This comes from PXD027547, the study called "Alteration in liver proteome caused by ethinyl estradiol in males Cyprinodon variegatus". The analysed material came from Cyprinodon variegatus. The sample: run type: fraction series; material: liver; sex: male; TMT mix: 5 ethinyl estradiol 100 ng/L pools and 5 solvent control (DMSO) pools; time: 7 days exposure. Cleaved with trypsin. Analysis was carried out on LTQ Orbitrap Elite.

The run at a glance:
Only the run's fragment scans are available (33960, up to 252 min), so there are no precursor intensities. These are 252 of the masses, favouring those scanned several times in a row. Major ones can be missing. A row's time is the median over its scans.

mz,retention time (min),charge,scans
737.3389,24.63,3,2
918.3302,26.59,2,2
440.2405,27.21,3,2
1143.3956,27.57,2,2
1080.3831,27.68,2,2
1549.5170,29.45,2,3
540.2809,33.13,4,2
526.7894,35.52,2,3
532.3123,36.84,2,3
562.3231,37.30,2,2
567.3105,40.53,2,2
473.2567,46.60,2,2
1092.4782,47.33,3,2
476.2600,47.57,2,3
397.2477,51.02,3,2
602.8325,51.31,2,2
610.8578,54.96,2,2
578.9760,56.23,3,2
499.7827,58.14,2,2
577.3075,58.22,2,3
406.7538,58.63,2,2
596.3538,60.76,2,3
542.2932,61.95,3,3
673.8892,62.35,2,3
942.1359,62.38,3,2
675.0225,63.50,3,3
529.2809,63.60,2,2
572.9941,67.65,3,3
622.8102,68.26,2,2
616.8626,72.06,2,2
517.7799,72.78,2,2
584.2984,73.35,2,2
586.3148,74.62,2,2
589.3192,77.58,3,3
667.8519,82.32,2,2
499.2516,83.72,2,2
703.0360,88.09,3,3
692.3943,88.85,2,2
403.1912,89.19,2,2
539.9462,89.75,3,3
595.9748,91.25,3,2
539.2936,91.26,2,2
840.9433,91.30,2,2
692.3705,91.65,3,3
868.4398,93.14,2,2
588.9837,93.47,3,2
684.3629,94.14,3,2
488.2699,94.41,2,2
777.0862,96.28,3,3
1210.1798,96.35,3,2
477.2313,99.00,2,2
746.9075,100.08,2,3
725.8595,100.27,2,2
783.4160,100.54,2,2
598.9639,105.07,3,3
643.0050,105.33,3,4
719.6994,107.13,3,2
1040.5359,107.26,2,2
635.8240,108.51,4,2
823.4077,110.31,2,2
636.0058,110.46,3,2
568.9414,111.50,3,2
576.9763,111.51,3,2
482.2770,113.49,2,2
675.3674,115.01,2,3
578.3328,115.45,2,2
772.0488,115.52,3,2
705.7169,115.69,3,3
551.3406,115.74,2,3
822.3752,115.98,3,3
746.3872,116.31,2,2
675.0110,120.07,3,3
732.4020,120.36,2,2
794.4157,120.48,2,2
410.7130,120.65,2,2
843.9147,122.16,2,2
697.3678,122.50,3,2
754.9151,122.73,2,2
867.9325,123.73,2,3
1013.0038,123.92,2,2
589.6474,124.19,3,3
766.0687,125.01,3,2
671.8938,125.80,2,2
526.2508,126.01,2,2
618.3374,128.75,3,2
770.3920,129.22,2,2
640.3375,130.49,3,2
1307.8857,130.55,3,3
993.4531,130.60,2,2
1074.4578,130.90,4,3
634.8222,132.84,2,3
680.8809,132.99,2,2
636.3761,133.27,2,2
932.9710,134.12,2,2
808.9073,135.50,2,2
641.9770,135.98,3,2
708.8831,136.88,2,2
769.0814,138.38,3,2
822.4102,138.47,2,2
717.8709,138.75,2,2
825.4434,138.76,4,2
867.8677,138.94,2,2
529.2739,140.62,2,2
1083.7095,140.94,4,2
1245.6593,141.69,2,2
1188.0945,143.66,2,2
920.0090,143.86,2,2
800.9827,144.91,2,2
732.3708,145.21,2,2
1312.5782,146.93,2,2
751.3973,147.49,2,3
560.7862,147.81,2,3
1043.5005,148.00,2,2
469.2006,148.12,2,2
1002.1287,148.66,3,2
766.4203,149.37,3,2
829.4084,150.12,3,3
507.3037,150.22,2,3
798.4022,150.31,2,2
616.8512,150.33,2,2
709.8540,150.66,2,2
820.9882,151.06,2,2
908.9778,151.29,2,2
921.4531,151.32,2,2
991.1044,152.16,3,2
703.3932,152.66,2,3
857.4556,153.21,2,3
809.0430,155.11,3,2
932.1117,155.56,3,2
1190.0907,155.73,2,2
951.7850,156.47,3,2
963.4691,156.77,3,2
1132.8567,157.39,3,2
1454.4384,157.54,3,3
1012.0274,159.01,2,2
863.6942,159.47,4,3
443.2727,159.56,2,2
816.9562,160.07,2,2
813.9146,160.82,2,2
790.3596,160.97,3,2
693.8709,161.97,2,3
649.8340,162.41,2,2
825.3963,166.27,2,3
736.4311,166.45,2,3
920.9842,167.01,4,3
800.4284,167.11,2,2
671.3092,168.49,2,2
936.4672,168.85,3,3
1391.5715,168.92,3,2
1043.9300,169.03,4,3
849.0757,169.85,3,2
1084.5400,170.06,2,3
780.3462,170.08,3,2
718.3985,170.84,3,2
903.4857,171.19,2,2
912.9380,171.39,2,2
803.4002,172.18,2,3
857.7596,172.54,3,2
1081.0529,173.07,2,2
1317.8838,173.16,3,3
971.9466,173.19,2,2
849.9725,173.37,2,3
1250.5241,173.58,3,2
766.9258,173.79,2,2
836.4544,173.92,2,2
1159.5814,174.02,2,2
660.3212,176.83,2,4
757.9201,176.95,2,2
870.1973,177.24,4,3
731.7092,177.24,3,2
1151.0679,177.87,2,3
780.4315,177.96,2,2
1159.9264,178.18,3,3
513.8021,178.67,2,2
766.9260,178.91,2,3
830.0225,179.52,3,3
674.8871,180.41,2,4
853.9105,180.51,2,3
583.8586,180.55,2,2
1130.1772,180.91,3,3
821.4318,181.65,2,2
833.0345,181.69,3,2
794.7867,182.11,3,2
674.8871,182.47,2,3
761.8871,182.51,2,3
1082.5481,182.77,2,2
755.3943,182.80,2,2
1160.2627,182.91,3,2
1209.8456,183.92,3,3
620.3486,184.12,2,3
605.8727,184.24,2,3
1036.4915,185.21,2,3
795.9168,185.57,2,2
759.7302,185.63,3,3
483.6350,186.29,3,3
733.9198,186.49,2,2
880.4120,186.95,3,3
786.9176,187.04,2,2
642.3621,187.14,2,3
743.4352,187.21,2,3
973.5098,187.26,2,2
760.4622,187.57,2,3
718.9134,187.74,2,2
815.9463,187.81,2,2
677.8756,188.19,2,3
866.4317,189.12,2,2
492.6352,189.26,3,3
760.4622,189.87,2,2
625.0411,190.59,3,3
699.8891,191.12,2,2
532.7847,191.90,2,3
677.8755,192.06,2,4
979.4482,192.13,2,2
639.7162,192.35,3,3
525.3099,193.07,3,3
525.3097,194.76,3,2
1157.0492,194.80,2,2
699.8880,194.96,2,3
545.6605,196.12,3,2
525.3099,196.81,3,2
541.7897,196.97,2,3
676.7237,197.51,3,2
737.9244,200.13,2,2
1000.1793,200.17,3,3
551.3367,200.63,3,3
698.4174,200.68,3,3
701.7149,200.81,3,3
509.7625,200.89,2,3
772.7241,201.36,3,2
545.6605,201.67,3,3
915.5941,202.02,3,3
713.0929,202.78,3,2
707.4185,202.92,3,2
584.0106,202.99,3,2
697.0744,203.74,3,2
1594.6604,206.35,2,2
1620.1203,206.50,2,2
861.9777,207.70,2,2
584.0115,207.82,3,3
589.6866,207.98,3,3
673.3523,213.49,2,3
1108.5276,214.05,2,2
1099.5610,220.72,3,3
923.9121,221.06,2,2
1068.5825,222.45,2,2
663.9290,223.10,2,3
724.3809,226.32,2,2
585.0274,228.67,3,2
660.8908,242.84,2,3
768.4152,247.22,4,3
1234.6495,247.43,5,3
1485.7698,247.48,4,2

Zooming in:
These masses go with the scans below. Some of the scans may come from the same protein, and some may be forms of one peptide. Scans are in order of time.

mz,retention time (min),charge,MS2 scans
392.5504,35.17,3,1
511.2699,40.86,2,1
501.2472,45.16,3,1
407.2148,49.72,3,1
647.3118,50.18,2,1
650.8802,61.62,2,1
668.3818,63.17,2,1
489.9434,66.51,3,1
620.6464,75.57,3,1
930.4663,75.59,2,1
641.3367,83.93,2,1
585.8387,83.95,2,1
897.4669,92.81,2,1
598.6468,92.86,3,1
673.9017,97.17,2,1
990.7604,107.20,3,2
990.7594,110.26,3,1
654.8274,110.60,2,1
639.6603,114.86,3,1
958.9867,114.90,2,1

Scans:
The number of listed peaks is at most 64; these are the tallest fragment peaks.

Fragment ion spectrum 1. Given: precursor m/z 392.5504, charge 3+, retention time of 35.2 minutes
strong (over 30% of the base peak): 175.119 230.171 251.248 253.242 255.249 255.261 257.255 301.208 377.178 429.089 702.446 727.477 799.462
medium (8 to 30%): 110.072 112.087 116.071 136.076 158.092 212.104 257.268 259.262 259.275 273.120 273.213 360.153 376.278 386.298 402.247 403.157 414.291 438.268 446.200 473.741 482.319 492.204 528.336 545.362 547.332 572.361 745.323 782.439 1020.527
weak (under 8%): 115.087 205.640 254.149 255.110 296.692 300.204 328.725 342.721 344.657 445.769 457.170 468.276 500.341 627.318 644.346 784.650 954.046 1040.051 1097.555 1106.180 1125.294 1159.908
Ions assigned:
- 175.119: y1 +R
- 377.178: y3 +SD
- 492.204: y4 +N[Deamidated]
- 301.208: b1 +[TMT6plex]-A
- 414.291: b2 +L
- 528.336: b3 +N
- 342.721: b4^2 +R
- 799.462: b5 +N[Deamidated]
- 158.092: y1-NH3
- 273.120: y2-NH3
- 360.153: y3-NH3
- 745.323: y6-NH3
- 782.439: b5-NH3
- 273.213: a1
- 386.298: a2
- 500.341: a3
- 112.087: immonium R-NH3
- 230.171: whole tag
Interpretation: [TMT6plex]-ALNRN[Deamidated]SDR, 99%

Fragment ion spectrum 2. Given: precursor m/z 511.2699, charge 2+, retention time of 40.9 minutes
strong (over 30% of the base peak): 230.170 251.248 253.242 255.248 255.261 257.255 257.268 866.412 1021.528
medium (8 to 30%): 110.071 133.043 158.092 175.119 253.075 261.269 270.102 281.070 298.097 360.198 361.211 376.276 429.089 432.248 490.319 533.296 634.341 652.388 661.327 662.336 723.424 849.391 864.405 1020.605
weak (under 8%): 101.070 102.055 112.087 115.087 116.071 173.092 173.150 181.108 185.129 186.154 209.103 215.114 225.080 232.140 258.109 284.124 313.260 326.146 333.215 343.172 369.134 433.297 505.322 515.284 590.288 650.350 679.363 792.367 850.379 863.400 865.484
Ions assigned:
- 175.119: y1 +R
- 232.140: y2 +G
- 360.198: y3 +Q
- 590.288: y5 +TQ[Deamidated]
- 661.327: y6 +A
- 361.211: b1 +[TMT6plex]-M
- 432.248: b2 +A
- 533.296: b3 +T
- 662.336: b4 +Q[Deamidated]
- 158.092: y1-NH3
- 215.114: y2-NH3
- 343.172: y3-NH3
- 515.284: b3-H2O
- 333.215: a1
- 634.341: a4
- 1021.528: parent
- 101.070: immonium Q
- 112.087: immonium R-NH3
- 230.170: whole tag
Interpretation: [TMT6plex]-MATQ[Deamidated]QGR, 90%

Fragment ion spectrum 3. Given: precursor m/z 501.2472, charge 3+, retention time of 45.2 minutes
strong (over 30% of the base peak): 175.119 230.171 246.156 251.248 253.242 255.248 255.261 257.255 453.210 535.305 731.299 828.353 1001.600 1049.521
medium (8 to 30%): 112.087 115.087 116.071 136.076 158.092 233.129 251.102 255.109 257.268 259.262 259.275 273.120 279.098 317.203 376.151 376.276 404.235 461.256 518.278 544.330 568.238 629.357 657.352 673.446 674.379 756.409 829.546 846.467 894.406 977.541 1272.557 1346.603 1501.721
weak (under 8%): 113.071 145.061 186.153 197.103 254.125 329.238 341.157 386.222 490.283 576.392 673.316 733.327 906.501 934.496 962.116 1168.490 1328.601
Ions assigned:
- 175.119: y1 +R
- 453.210: y3 +YD
- 568.238: y4 +D
- 731.299: y5 +Y
- 828.353: y6 +P
- 317.203: b1 +[TMT6plex]-S
- 404.235: b2 +S
- 461.256: b3 +G
- 518.278: b4 +G
- 674.379: b5 +R
- 386.222: b6^2 +P
- 934.496: b7 +Y
- 1049.521: b8 +D
- 158.092: y1-NH3
- 273.120: y2-NH3
- 657.352: b5-NH3
- 490.283: a4
- 906.501: a7
- 1501.721: parent
- 376.151: internal PYD
- 112.087: immonium R-NH3
- 136.076: immonium Y
- 230.171: whole tag
Interpretation: [TMT6plex]-SSGGRPYDYDR, 99%

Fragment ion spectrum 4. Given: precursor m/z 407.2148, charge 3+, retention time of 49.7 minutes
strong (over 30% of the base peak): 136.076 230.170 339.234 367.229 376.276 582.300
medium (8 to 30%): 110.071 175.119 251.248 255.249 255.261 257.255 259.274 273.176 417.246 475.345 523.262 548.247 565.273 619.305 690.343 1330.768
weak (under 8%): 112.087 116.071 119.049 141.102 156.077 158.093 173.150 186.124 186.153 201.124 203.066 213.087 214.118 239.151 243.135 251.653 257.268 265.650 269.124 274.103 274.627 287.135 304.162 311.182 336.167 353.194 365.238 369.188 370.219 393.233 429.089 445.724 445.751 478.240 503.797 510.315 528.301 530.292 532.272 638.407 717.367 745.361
Ions assigned:
- 175.119: y1 +R
- 304.162: y2 +E
- 417.246: y3 +L
- 532.272: y4 +D
- 619.305: y5 +S
- 690.343: y6 +A
- 367.229: b1 +[TMT6plex]-H
- 530.292: b2 +Y
- 265.650: b2^2
- 523.262: b7^2
- 158.093: y1-NH3
- 287.135: y2-NH3
- 339.234: a1
- 203.066: internal SD
- 243.135: internal LE
- 274.103: internal ASD
- 110.071: immonium H
- 112.087: immonium R-NH3
- 136.076: immonium Y
- 230.170: whole tag
Interpretation: [TMT6plex]-HYASDLER, 99%

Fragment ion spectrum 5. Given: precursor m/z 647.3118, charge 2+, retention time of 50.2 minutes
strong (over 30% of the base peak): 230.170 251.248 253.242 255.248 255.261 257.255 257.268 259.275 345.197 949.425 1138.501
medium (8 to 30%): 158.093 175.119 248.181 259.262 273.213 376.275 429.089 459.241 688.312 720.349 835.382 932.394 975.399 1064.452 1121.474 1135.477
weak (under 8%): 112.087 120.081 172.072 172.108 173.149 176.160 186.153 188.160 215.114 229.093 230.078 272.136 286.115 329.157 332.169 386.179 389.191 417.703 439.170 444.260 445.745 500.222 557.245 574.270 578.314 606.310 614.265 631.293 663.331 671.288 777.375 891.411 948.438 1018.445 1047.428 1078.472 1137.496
Ions assigned:
- 175.119: y1 +R
- 574.270: y8
- 631.293: y9 +G
- 688.312: y10 +G
- 835.382: y11 +F
- 949.425: y12 +N
- 345.197: b1 +[TMT6plex]-N[Deamidated]
- 459.241: b2 +N
- 606.310: b3 +F
- 663.331: b4 +G
- 720.349: b5 +G
- 777.375: b6 +G
- 891.411: b8 +GG
- 948.438: b9 +G
- 158.093: y1-NH3
- 215.114: y2-NH3
- 272.136: y3-NH3
- 329.157: y4-NH3
- 386.179: y5-NH3
- 500.222: y7-NH3
- 557.245: y8-NH3
- 614.265: y9-NH3
- 671.288: y10-NH3
- 932.394: y12-NH3
- 578.314: a3
- 172.072: internal GGG
- 229.093: internal GGGG
- 112.087: immonium R-NH3
- 120.081: immonium F
- 230.170: whole tag
Interpretation: [TMT6plex]-N[Deamidated]NFGGGGGGGGGR, 99%

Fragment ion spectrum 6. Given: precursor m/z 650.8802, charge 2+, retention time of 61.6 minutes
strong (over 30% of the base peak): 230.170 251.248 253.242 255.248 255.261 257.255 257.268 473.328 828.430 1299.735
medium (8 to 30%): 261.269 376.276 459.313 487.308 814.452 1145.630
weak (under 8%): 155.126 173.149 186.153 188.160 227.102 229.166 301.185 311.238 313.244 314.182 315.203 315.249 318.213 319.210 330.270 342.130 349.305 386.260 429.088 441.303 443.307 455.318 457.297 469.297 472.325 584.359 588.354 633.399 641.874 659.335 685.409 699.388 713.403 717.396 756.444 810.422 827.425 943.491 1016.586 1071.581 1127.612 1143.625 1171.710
Ions assigned:
- 376.276: y1 +K[TMT6plex]
- 473.328: y2 +P
- 588.354: y3 +D
- 717.396: y4 +E
- 814.452: y5 +P
- 1171.710: y6 +K[TMT6plex]
- 487.308: b2 +[Acetyl]-SK[TMT6plex]
- 584.359: b3 +P
- 713.403: b4 +E
- 828.430: b5 +D
- 455.318: y2-H2O
- 699.388: y4-H2O
- 469.297: b2-H2O
- 810.422: b5-H2O
- 459.313: a2
- 685.409: a4
- 641.874: parent-H2O^2
- 342.130: internal PED
- 230.170: whole tag
Interpretation: [Acetyl]-SK[TMT6plex]PEDPK[TMT6plex], 99%

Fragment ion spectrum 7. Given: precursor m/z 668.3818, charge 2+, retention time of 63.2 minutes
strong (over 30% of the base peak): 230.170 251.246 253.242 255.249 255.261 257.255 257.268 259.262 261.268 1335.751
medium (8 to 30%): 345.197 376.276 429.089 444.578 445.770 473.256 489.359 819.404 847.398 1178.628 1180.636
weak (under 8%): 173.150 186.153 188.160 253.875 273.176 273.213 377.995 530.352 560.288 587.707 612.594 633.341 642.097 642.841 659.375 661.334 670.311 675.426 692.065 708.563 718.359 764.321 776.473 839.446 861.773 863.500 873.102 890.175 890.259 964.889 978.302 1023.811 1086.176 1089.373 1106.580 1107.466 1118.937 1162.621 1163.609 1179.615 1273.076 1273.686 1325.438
Ions assigned:
- 376.276: y1 +K[TMT6plex]
- 489.359: y2 +I
- 675.426: y4 +GE
- 776.473: y5 +T
- 863.500: y6 +S
- 345.197: b1 +[TMT6plex]-D
- 473.256: b2 +Q
- 560.288: b3 +S
- 661.334: b4 +T
- 718.359: b5 +G
- 847.398: b6 +E
- 633.341: a4
- 819.404: a6
- 659.375: parent-H2O^2
- 1335.751: parent
- 230.170: whole tag
Interpretation: [TMT6plex]-DQSTGEIK[TMT6plex], 90%

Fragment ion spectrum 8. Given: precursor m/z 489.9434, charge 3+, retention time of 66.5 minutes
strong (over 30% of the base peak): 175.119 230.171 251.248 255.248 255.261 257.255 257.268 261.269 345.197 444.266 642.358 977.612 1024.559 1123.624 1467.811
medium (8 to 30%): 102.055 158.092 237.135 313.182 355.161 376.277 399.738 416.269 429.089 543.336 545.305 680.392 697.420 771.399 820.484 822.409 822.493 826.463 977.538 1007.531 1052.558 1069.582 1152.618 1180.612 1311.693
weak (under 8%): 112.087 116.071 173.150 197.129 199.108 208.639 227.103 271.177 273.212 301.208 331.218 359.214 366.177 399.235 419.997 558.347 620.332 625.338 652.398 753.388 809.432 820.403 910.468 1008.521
Ions assigned:
- 175.119: y1 +R
- 545.305: y4 +EQL
- 642.358: y5 +P
- 771.399: y6 +E
- 1024.559: y8 +PR
- 1123.624: y9 +V
- 345.197: b1 +[TMT6plex]-D
- 444.266: b2 +V
- 697.420: b4 +PR
- 826.463: b5 +E
- 1052.558: b7 +PE
- 1180.612: b8 +Q
- 158.092: y1-NH3
- 271.177: y2-NH3
- 399.235: y3-NH3
- 753.388: y6-H2O
- 910.468: y7-NH3
- 1007.531: y8-NH3
- 680.392: b4-NH3
- 809.432: b5-NH3
- 1152.618: a8
- 1467.811: parent
- 355.161: internal PEQ
- 102.055: immonium E
- 112.087: immonium R-NH3
- 230.171: whole tag
Interpretation: [TMT6plex]-DVPREPEQLR, 99%

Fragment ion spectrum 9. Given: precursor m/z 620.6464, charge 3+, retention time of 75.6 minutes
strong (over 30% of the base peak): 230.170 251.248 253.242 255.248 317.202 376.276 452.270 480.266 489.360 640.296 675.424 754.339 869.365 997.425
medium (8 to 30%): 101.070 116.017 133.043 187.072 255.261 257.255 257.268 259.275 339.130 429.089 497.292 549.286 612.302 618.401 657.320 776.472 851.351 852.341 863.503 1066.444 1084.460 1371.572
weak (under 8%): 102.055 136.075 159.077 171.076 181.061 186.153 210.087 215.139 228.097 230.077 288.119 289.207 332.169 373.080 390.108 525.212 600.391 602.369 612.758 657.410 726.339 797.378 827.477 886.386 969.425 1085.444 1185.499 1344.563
Relative to scan 7, the neutral mass is about 524.17 Da heavier. The peaks in common include scan 7's y1, y2, y4, y5 and y6. Moved by the same mass: scan 7's b1 to 869.365 (b5 here), b2 to 997.425 (b6 here), b3 to 1084.460 (b7 here), b4 to 1185.499 (b8 here), b6 to 1371.572 (b10 here).
Ions assigned:
- 376.276: y1 +K[TMT6plex]
- 489.360: y2 +I
- 618.401: y3 +E
- 675.424: y4 +G
- 776.472: y5 +T
- 863.503: y6 +S
- 317.202: b1 +[TMT6plex]-S
- 480.266: b2 +Y
- 640.296: b3 +C[Carbamidomethyl]
- 754.339: b4 +N
- 869.365: b5 +D
- 997.425: b6 +Q
- 1084.460: b7 +S
- 1185.499: b8 +T
- 1371.572: b10 +GE
- 600.391: y3-H2O
- 657.410: y4-H2O
- 851.351: b5-H2O
- 852.341: b5-NH3
- 1066.444: b7-H2O
- 289.207: a1
- 452.270: a2
- 612.302: a3
- 969.425: a6
- 159.077: internal TG
- 187.072: internal GE
- 230.077: internal ND
- 288.119: internal TGE
- 390.108: internal C[Carbamidomethyl]ND
- 101.070: immonium Q
- 102.055: immonium E
- 133.043: immonium C(cam)
- 136.075: immonium Y
- 230.170: whole tag
Interpretation: [TMT6plex]-SYC[Carbamidomethyl]NDQSTGEIK[TMT6plex], 99%

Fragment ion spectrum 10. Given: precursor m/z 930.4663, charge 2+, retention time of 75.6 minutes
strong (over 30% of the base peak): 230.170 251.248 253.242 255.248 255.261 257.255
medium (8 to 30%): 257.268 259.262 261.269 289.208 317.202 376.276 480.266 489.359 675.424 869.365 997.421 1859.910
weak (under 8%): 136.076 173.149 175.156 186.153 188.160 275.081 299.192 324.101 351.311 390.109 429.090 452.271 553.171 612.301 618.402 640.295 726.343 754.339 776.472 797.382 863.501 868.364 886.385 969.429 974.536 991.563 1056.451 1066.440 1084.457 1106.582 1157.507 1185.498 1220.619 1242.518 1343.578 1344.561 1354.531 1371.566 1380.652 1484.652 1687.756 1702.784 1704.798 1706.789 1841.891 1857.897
The same neutral mass as scan 9, at another charge and at about the same time. Recurring here: scan 9's b8, b10, y1, y2, y3, y4, y5 and y6.
Ions assigned:
- 376.276: y1 +K[TMT6plex]
- 489.359: y2 +I
- 618.402: y3 +E
- 675.424: y4 +G
- 776.472: y5 +T
- 863.501: y6 +S
- 991.563: y7 +Q
- 1106.582: y8 +D
- 1380.652: y10 +C[Carbamidomethyl]N
- 317.202: b1 +[TMT6plex]-S
- 480.266: b2 +Y
- 640.295: b3 +C[Carbamidomethyl]
- 754.339: b4 +N
- 869.365: b5 +D
- 997.421: b6 +Q
- 1084.457: b7 +S
- 1185.498: b8 +T
- 1242.518: b9 +G
- 1371.566: b10 +E
- 1484.652: b11 +I
- 974.536: y7-NH3
- 1066.440: b7-H2O
- 1354.531: b10-NH3
- 289.208: a1
- 452.271: a2
- 612.301: a3
- 726.343: a4
- 969.429: a6
- 1157.507: a8
- 1343.578: a10
- 1859.910: parent
- 390.109: internal C[Carbamidomethyl]ND
- 553.171: internal YC[Carbamidomethyl]ND
- 136.076: immonium Y
- 230.170: whole tag
Interpretation: [TMT6plex]-SYC[Carbamidomethyl]NDQSTGEIK[TMT6plex], 99%

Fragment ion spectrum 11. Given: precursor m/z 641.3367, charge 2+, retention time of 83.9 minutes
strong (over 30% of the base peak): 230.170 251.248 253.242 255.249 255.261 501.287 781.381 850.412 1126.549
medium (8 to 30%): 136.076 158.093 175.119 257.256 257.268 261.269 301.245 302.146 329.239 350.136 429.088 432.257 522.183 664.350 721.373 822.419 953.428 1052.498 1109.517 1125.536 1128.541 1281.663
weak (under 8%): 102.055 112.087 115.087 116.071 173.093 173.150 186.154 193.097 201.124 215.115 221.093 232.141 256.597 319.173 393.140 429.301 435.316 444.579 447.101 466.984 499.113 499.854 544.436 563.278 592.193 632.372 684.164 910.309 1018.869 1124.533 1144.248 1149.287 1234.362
Ions assigned:
- 175.119: y1 +R
- 232.141: y2 +G
- 319.173: y3 +S
- 432.257: y4 +I
- 781.381: y7 +YGE
- 953.428: y9 +GD
- 329.239: b1 +[TMT6plex]-V
- 501.287: b3 +GD
- 664.350: b4 +Y
- 721.373: b5 +G
- 850.412: b6 +E
- 158.093: y1-NH3
- 215.115: y2-NH3
- 302.146: y3-NH3
- 301.245: a1
- 822.419: a6
- 1281.663: parent
- 350.136: internal YGE
- 393.140: internal GDYG
- 102.055: immonium E
- 112.087: immonium R-NH3
- 136.076: immonium Y
- 230.170: whole tag
Interpretation: [TMT6plex]-VGDYGEISGR, 99%

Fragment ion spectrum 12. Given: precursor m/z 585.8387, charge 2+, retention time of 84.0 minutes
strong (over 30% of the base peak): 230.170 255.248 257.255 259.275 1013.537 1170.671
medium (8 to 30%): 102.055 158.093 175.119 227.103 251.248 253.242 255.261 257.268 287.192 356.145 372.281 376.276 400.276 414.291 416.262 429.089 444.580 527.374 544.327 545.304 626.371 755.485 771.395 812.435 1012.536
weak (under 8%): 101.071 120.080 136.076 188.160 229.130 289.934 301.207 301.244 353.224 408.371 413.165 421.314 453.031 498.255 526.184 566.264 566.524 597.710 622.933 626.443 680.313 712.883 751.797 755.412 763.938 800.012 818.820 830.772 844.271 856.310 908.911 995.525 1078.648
Ions assigned:
- 175.119: y1 +R
- 416.262: y4 +GLA
- 545.304: y5 +E
- 771.395: y7 +PE
- 287.192: b1 +[TMT6plex]-G
- 400.276: b2 +L
- 626.371: b4 +PE
- 755.412: b5 +E
- 812.435: b6 +G
- 158.093: y1-NH3
- 229.130: y2-NH3
- 372.281: a2
- 1170.671: parent
- 102.055: immonium E
- 230.170: whole tag
Interpretation: [TMT6plex]-GLPEEGLAR, 99%

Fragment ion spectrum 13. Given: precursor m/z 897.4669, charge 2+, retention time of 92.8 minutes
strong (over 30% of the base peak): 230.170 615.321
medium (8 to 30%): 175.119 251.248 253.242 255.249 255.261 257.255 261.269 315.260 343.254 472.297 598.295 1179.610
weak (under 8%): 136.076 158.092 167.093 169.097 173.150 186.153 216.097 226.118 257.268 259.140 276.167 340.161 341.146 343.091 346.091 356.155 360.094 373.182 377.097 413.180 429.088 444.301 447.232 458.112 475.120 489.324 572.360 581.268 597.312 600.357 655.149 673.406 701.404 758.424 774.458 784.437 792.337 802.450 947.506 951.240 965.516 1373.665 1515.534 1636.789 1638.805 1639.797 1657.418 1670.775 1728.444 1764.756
Ions assigned:
- 175.119: y1 +R
- 276.167: y2 +T
- 447.232: y4 +GN
- 615.321: y6 +PA
- 343.254: b1 +[TMT6plex]-L
- 472.297: b2 +E
- 600.357: b3 +Q
- 701.404: b4 +T
- 802.450: b5 +T
- 965.516: b6 +Y
- 1179.610: b8 +VD
- 158.092: y1-NH3
- 259.140: y2-NH3
- 373.182: y3-NH3
- 597.312: y6-H2O
- 598.295: y6-NH3
- 784.437: b5-H2O
- 947.506: b6-H2O
- 315.260: a1
- 444.301: a2
- 572.360: a3
- 673.406: a4
- 774.458: a5
- 169.097: internal PA
- 216.097: internal NT
- 226.118: internal PAG
- 340.161: internal PAGN
- 341.146: internal DPAG
- 136.076: immonium Y
- 230.170: whole tag
Interpretation: [TMT6plex]-LEQTTYVDPAGNTR, 99%

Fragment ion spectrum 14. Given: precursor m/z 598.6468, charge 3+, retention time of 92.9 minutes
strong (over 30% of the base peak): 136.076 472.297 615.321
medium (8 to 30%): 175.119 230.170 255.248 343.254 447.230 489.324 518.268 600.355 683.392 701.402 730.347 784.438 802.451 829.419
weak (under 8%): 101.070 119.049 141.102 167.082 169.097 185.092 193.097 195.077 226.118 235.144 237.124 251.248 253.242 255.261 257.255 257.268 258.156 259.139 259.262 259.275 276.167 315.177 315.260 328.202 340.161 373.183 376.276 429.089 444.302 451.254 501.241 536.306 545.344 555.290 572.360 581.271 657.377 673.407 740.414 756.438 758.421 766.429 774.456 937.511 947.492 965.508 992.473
The same neutral mass as scan 13, in a different charge state and at about the same time. Recurring here: scan 13's b3, b4, b5, b6, y1, y2, y4 and y6.
Ions assigned:
- 175.119: y1 +R
- 276.167: y2 +T
- 447.230: y4 +GN
- 518.268: y5 +A
- 615.321: y6 +P
- 730.347: y7 +D
- 829.419: y8 +V
- 992.473: y9 +Y
- 343.254: b1 +[TMT6plex]-L
- 472.297: b2 +E
- 600.355: b3 +Q
- 701.402: b4 +T
- 802.451: b5 +T
- 965.508: b6 +Y
- 258.156: y2-H2O
- 259.139: y2-NH3
- 373.183: y3-NH3
- 501.241: y5-NH3
- 683.392: b4-H2O
- 784.438: b5-H2O
- 315.260: a1
- 444.302: a2
- 572.360: a3
- 673.407: a4
- 774.456: a5
- 141.102: internal PA-CO
- 169.097: internal PA
- 226.118: internal PAG
- 340.161: internal PAGN
- 101.070: immonium Q
- 136.076: immonium Y
- 230.170: whole tag
Interpretation: [TMT6plex]-LEQTTYVDPAGNTR, 99%

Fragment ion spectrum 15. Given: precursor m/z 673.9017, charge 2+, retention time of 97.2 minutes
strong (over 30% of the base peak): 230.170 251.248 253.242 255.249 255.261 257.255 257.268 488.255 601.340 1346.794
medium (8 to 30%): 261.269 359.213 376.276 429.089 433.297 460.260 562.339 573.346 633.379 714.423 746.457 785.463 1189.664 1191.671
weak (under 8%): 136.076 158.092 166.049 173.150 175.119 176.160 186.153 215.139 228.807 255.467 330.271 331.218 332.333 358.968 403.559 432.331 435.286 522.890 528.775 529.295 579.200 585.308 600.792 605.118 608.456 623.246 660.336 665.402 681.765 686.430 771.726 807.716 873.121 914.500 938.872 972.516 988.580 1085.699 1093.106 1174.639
Ions assigned:
- 376.276: y1 +K[TMT6plex]
- 433.297: y2 +G
- 562.339: y3 +E
- 633.379: y4 +A
- 746.457: y5 +L
- 988.580: y7 +EL
- 359.213: b1 +[TMT6plex]-E
- 488.255: b2 +E
- 601.340: b3 +L
- 714.423: b4 +L
- 785.463: b5 +A
- 914.500: b6 +E
- 331.218: a1
- 460.260: a2
- 573.346: a3
- 686.430: a4
- 1346.794: parent
- 230.170: whole tag
Interpretation: [TMT6plex]-EELLAEGK[TMT6plex], 99%

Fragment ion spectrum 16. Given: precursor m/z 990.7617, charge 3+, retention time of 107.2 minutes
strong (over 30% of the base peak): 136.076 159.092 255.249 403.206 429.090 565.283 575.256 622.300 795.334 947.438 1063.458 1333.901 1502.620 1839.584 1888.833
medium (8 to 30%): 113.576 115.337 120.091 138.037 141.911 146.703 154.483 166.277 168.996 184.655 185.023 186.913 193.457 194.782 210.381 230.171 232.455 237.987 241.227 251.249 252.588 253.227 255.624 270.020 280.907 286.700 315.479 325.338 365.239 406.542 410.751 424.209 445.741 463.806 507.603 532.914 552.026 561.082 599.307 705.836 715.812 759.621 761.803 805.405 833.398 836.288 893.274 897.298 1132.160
Ions assigned:
- 403.206: y4
- 575.256: y6 +GN[Deamidated]
- 795.334: y8 +GY
- 1063.458: y12
- 565.283: b3 +[TMT6plex]-YGD
- 622.300: b4 +G
- 833.398: b6 +PN
- 947.438: b7 +N
- 365.239: a1
- 805.405: a6
- 136.076: immonium Y
- 159.092: immonium W
- 230.171: whole tag
Interpretation: [TMT6plex]-YGDGPNNWNDGGYGGGPGGPGGYGN[Deamidated]GGNR, 90%

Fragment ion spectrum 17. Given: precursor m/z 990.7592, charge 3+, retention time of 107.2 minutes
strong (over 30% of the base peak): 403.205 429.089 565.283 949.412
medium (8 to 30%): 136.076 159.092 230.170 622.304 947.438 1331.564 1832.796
The same precursor as scan 16 and at about the same time. Recurring here: scan 16's b3, b4, b7 and y4.
Ions assigned:
- 403.205: y4
- 949.412: y10
- 1331.564: y16
- 565.283: b3 +[TMT6plex]-YGD
- 622.304: b4 +G
- 947.438: b7 +PNN
- 136.076: immonium Y
- 159.092: immonium W
- 230.170: whole tag
Interpretation: [TMT6plex]-YGDGPNNWNDGGYGGGPGGPGGYGN[Deamidated]GGNR, 60%

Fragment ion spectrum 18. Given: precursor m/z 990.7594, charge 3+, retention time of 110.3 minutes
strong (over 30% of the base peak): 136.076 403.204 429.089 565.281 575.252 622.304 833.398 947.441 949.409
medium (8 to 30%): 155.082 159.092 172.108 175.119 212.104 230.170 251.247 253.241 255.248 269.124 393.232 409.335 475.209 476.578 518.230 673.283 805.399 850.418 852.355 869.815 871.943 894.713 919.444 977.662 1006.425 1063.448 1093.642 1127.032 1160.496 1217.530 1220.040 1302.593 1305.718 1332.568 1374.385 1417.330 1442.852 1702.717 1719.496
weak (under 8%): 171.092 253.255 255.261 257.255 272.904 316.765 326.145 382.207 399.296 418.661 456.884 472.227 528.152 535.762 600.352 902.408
Same precursor as scan 16, but 3 min later. Shared peaks include scan 16's b3, b4, b6, b7, y4, y6 and y12.
Ions assigned:
- 175.119: y1 +R
- 403.204: y4 +GGN
- 518.230: y5 +N[Deamidated]
- 575.252: y6 +G
- 852.355: y9 +GGY
- 949.409: y10 +P
- 475.209: y10^2
- 1006.425: y11 +G
- 1063.448: y12 +G
- 1160.496: y13 +P
- 1217.530: y14 +G
- 393.232: b1 +[TMT6plex]-Y
- 565.281: b3 +GD
- 622.304: b4 +G
- 833.398: b6 +PN
- 947.441: b7 +N
- 805.399: a6
- 919.444: a7
- 155.082: internal GP
- 212.104: internal PN
- 269.124: internal GPN
- 326.145: internal PNN
- 136.076: immonium Y
- 159.092: immonium W
- 230.170: whole tag
Interpretation: [TMT6plex]-YGDGPNNWNDGGYGGGPGGPGGYGN[Deamidated]GGNR, 98%

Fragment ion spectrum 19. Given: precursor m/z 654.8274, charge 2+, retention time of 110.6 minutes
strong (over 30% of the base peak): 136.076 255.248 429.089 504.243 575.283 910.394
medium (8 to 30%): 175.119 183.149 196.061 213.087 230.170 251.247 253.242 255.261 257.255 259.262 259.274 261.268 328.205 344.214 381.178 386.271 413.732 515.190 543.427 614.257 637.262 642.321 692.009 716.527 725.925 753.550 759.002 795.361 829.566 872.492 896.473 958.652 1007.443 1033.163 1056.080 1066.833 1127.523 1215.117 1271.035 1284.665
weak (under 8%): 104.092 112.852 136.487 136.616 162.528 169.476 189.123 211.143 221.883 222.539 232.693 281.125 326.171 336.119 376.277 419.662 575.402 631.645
Ions assigned:
- 189.123: y2 +VA
- 344.214: b1 +[TMT6plex]-N
- 504.243: b2 +C[Carbamidomethyl]
- 575.283: b3 +A
- 795.361: b5 +YG
- 910.394: b6 +D
- 1007.443: b7 +P
- 326.171: internal DPI
- 336.119: internal YGD
- 136.076: immonium Y
- 230.170: whole tag
Interpretation: [TMT6plex]-NC[Carbamidomethyl]AYGDPIVA, 85%

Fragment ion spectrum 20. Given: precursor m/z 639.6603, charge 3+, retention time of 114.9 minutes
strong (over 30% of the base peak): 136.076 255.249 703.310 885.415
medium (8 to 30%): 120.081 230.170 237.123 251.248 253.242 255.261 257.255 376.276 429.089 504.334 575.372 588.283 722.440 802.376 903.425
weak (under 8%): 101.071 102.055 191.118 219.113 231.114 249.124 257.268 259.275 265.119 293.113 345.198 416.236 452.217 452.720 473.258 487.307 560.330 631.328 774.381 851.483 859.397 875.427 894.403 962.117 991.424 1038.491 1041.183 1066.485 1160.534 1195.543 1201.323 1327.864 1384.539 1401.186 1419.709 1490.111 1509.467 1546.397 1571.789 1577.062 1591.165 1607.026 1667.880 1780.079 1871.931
Ions assigned:
- 376.276: y1 +K[TMT6plex]
- 504.334: y2 +Q
- 575.372: y3 +A
- 722.440: y4 +F
- 851.483: y5 +E
- 345.198: b1 +[TMT6plex]-D
- 416.236: b2 +A
- 473.258: b3 +G
- 588.283: b4 +D
- 703.310: b5 +D
- 802.376: b6 +V
- 903.425: b7 +T
- 1066.485: b8 +Y
- 487.307: y2-NH3
- 885.415: b7-H2O
- 774.381: a6
- 875.427: a7
- 1038.491: a8
- 191.118: internal FA-CO
- 219.113: internal FA
- 237.123: internal TY-CO
- 265.119: internal TY
- 293.113: internal YE
- 101.071: immonium Q
- 102.055: immonium E
- 120.081: immonium F
- 136.076: immonium Y
- 230.170: whole tag
Interpretation: [TMT6plex]-DAGDDVTYEFAQK[TMT6plex], 99%

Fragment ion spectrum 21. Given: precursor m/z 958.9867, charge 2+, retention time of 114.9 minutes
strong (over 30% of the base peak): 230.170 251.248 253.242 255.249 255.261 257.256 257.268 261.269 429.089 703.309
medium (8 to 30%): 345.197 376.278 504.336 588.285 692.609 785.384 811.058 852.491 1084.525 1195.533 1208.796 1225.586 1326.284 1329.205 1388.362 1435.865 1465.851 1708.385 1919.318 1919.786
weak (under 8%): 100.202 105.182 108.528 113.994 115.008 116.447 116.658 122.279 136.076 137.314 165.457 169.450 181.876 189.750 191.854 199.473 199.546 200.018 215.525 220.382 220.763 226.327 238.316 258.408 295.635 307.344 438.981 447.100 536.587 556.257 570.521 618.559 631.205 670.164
Same neutral mass as scan 20, at another charge and at about the same time. The peaks in common include that scan's b1, b4, b5, y1 and y2.
Ions assigned:
- 376.278: y1 +K[TMT6plex]
- 504.336: y2 +Q
- 345.197: b1 +[TMT6plex]-D
- 588.285: b4 +AGD
- 703.309: b5 +D
- 1195.533: b9
- 136.076: immonium Y
- 230.170: whole tag
Interpretation: [TMT6plex]-DAGDDVTYEFAQK[TMT6plex], 90%

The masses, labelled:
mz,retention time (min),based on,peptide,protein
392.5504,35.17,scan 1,[TMT6plex]-ALNRN[Deamidated]SDR,Hypoxanthine phosphoribosyltransferase (A0A3Q2G286)
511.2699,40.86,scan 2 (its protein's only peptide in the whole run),[TMT6plex]-MATQ[Deamidated]QGR,Leukotriene A(4) hydrolase (A0A3Q2DFS8) (rests on one peptide)
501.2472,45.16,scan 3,[TMT6plex]-SSGGRPYDYDR,Heterogeneous nuclear ribonucleoprotein A1a (A0A3Q2CX48)
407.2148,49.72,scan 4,[TMT6plex]-HYASDLER,Hypoxanthine phosphoribosyltransferase (A0A3Q2G286)
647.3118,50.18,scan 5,[TMT6plex]-N[Deamidated]NFGGGGGGGGGR,Heterogeneous nuclear ribonucleoprotein A1a (A0A3Q2CX48)
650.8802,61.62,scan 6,[Acetyl]-SK[TMT6plex]PEDPK[TMT6plex],ADP-sugar pyrophosphatase (A0A3Q2C9U0)
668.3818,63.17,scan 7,[TMT6plex]-DQSTGEIK[TMT6plex],Hypoxanthine phosphoribosyltransferase (A0A3Q2G286)
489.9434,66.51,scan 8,[TMT6plex]-DVPREPEQLR,Heterogeneous nuclear ribonucleoprotein A1a (A0A3Q2CX48)
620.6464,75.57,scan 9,[TMT6plex]-SYC[Carbamidomethyl]NDQSTGEIK[TMT6plex],Hypoxanthine phosphoribosyltransferase (A0A3Q2G286)
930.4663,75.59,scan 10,[TMT6plex]-SYC[Carbamidomethyl]NDQSTGEIK[TMT6plex],Hypoxanthine phosphoribosyltransferase (A0A3Q2G286)
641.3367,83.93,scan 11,[TMT6plex]-VGDYGEISGR,Cathepsin Z (A0A3Q2CZN3)
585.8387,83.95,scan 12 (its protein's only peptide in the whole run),[TMT6plex]-GLPEEGLAR,Vitellogenin 5 (A0A3Q2GA16) (rests on one peptide)
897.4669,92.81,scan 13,[TMT6plex]-LEQTTYVDPAGNTR,ADP-sugar pyrophosphatase (A0A3Q2C9U0)
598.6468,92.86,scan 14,[TMT6plex]-LEQTTYVDPAGNTR,ADP-sugar pyrophosphatase (A0A3Q2C9U0)
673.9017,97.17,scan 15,[TMT6plex]-EELLAEGK[TMT6plex],ADP-sugar pyrophosphatase (A0A3Q2C9U0)
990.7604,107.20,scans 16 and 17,[TMT6plex]-YGDGPNNWNDGGYGGGPGGPGGYGN[Deamidated]GGNR,Heterogeneous nuclear ribonucleoprotein A1a (A0A3Q2CX48)
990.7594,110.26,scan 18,[TMT6plex]-YGDGPNNWNDGGYGGGPGGPGGYGN[Deamidated]GGNR,Heterogeneous nuclear ribonucleoprotein A1a (A0A3Q2CX48)
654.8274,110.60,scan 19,[TMT6plex]-NC[Carbamidomethyl]AYGDPIVA,Cathepsin Z (A0A3Q2CZN3)
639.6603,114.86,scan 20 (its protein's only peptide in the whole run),[TMT6plex]-DAGDDVTYEFAQK[TMT6plex],N-acyl-aliphatic-L-amino acid amidohydrolase (A0A3Q2D1Z6) (rests on one peptide)
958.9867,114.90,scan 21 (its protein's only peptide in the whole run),[TMT6plex]-DAGDDVTYEFAQK[TMT6plex],N-acyl-aliphatic-L-amino acid amidohydrolase (A0A3Q2D1Z6) (rests on one peptide)

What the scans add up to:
- Scans 1, 4, 7, 9 and 10: 4 peptides of Hypoxanthine phosphoribosyltransferase (A0A3Q2G286). These scans cover residues 27-34, 84-91 and 104-115 of its 218 residues.
- Scans 3, 5, 8, 16 and 18: 4 peptides of Heterogeneous nuclear ribonucleoprotein A1a (A0A3Q2CX48). These scans cover residues 4-13, 197-207, 217-245 and 305-317 of its 338 residues. Scan 17 may belong here too.
- Scans 6, 13, 14 and 15: 3 peptides of ADP-sugar pyrophosphatase (A0A3Q2C9U0). These scans cover residues 2-8, 18-25 and 29-42 of its 215 residues.
- Scans 11 and 19: 2 peptides of Cathepsin Z (A0A3Q2CZN3). These scans cover residues 193-202 and 299-308 of its 308 residues.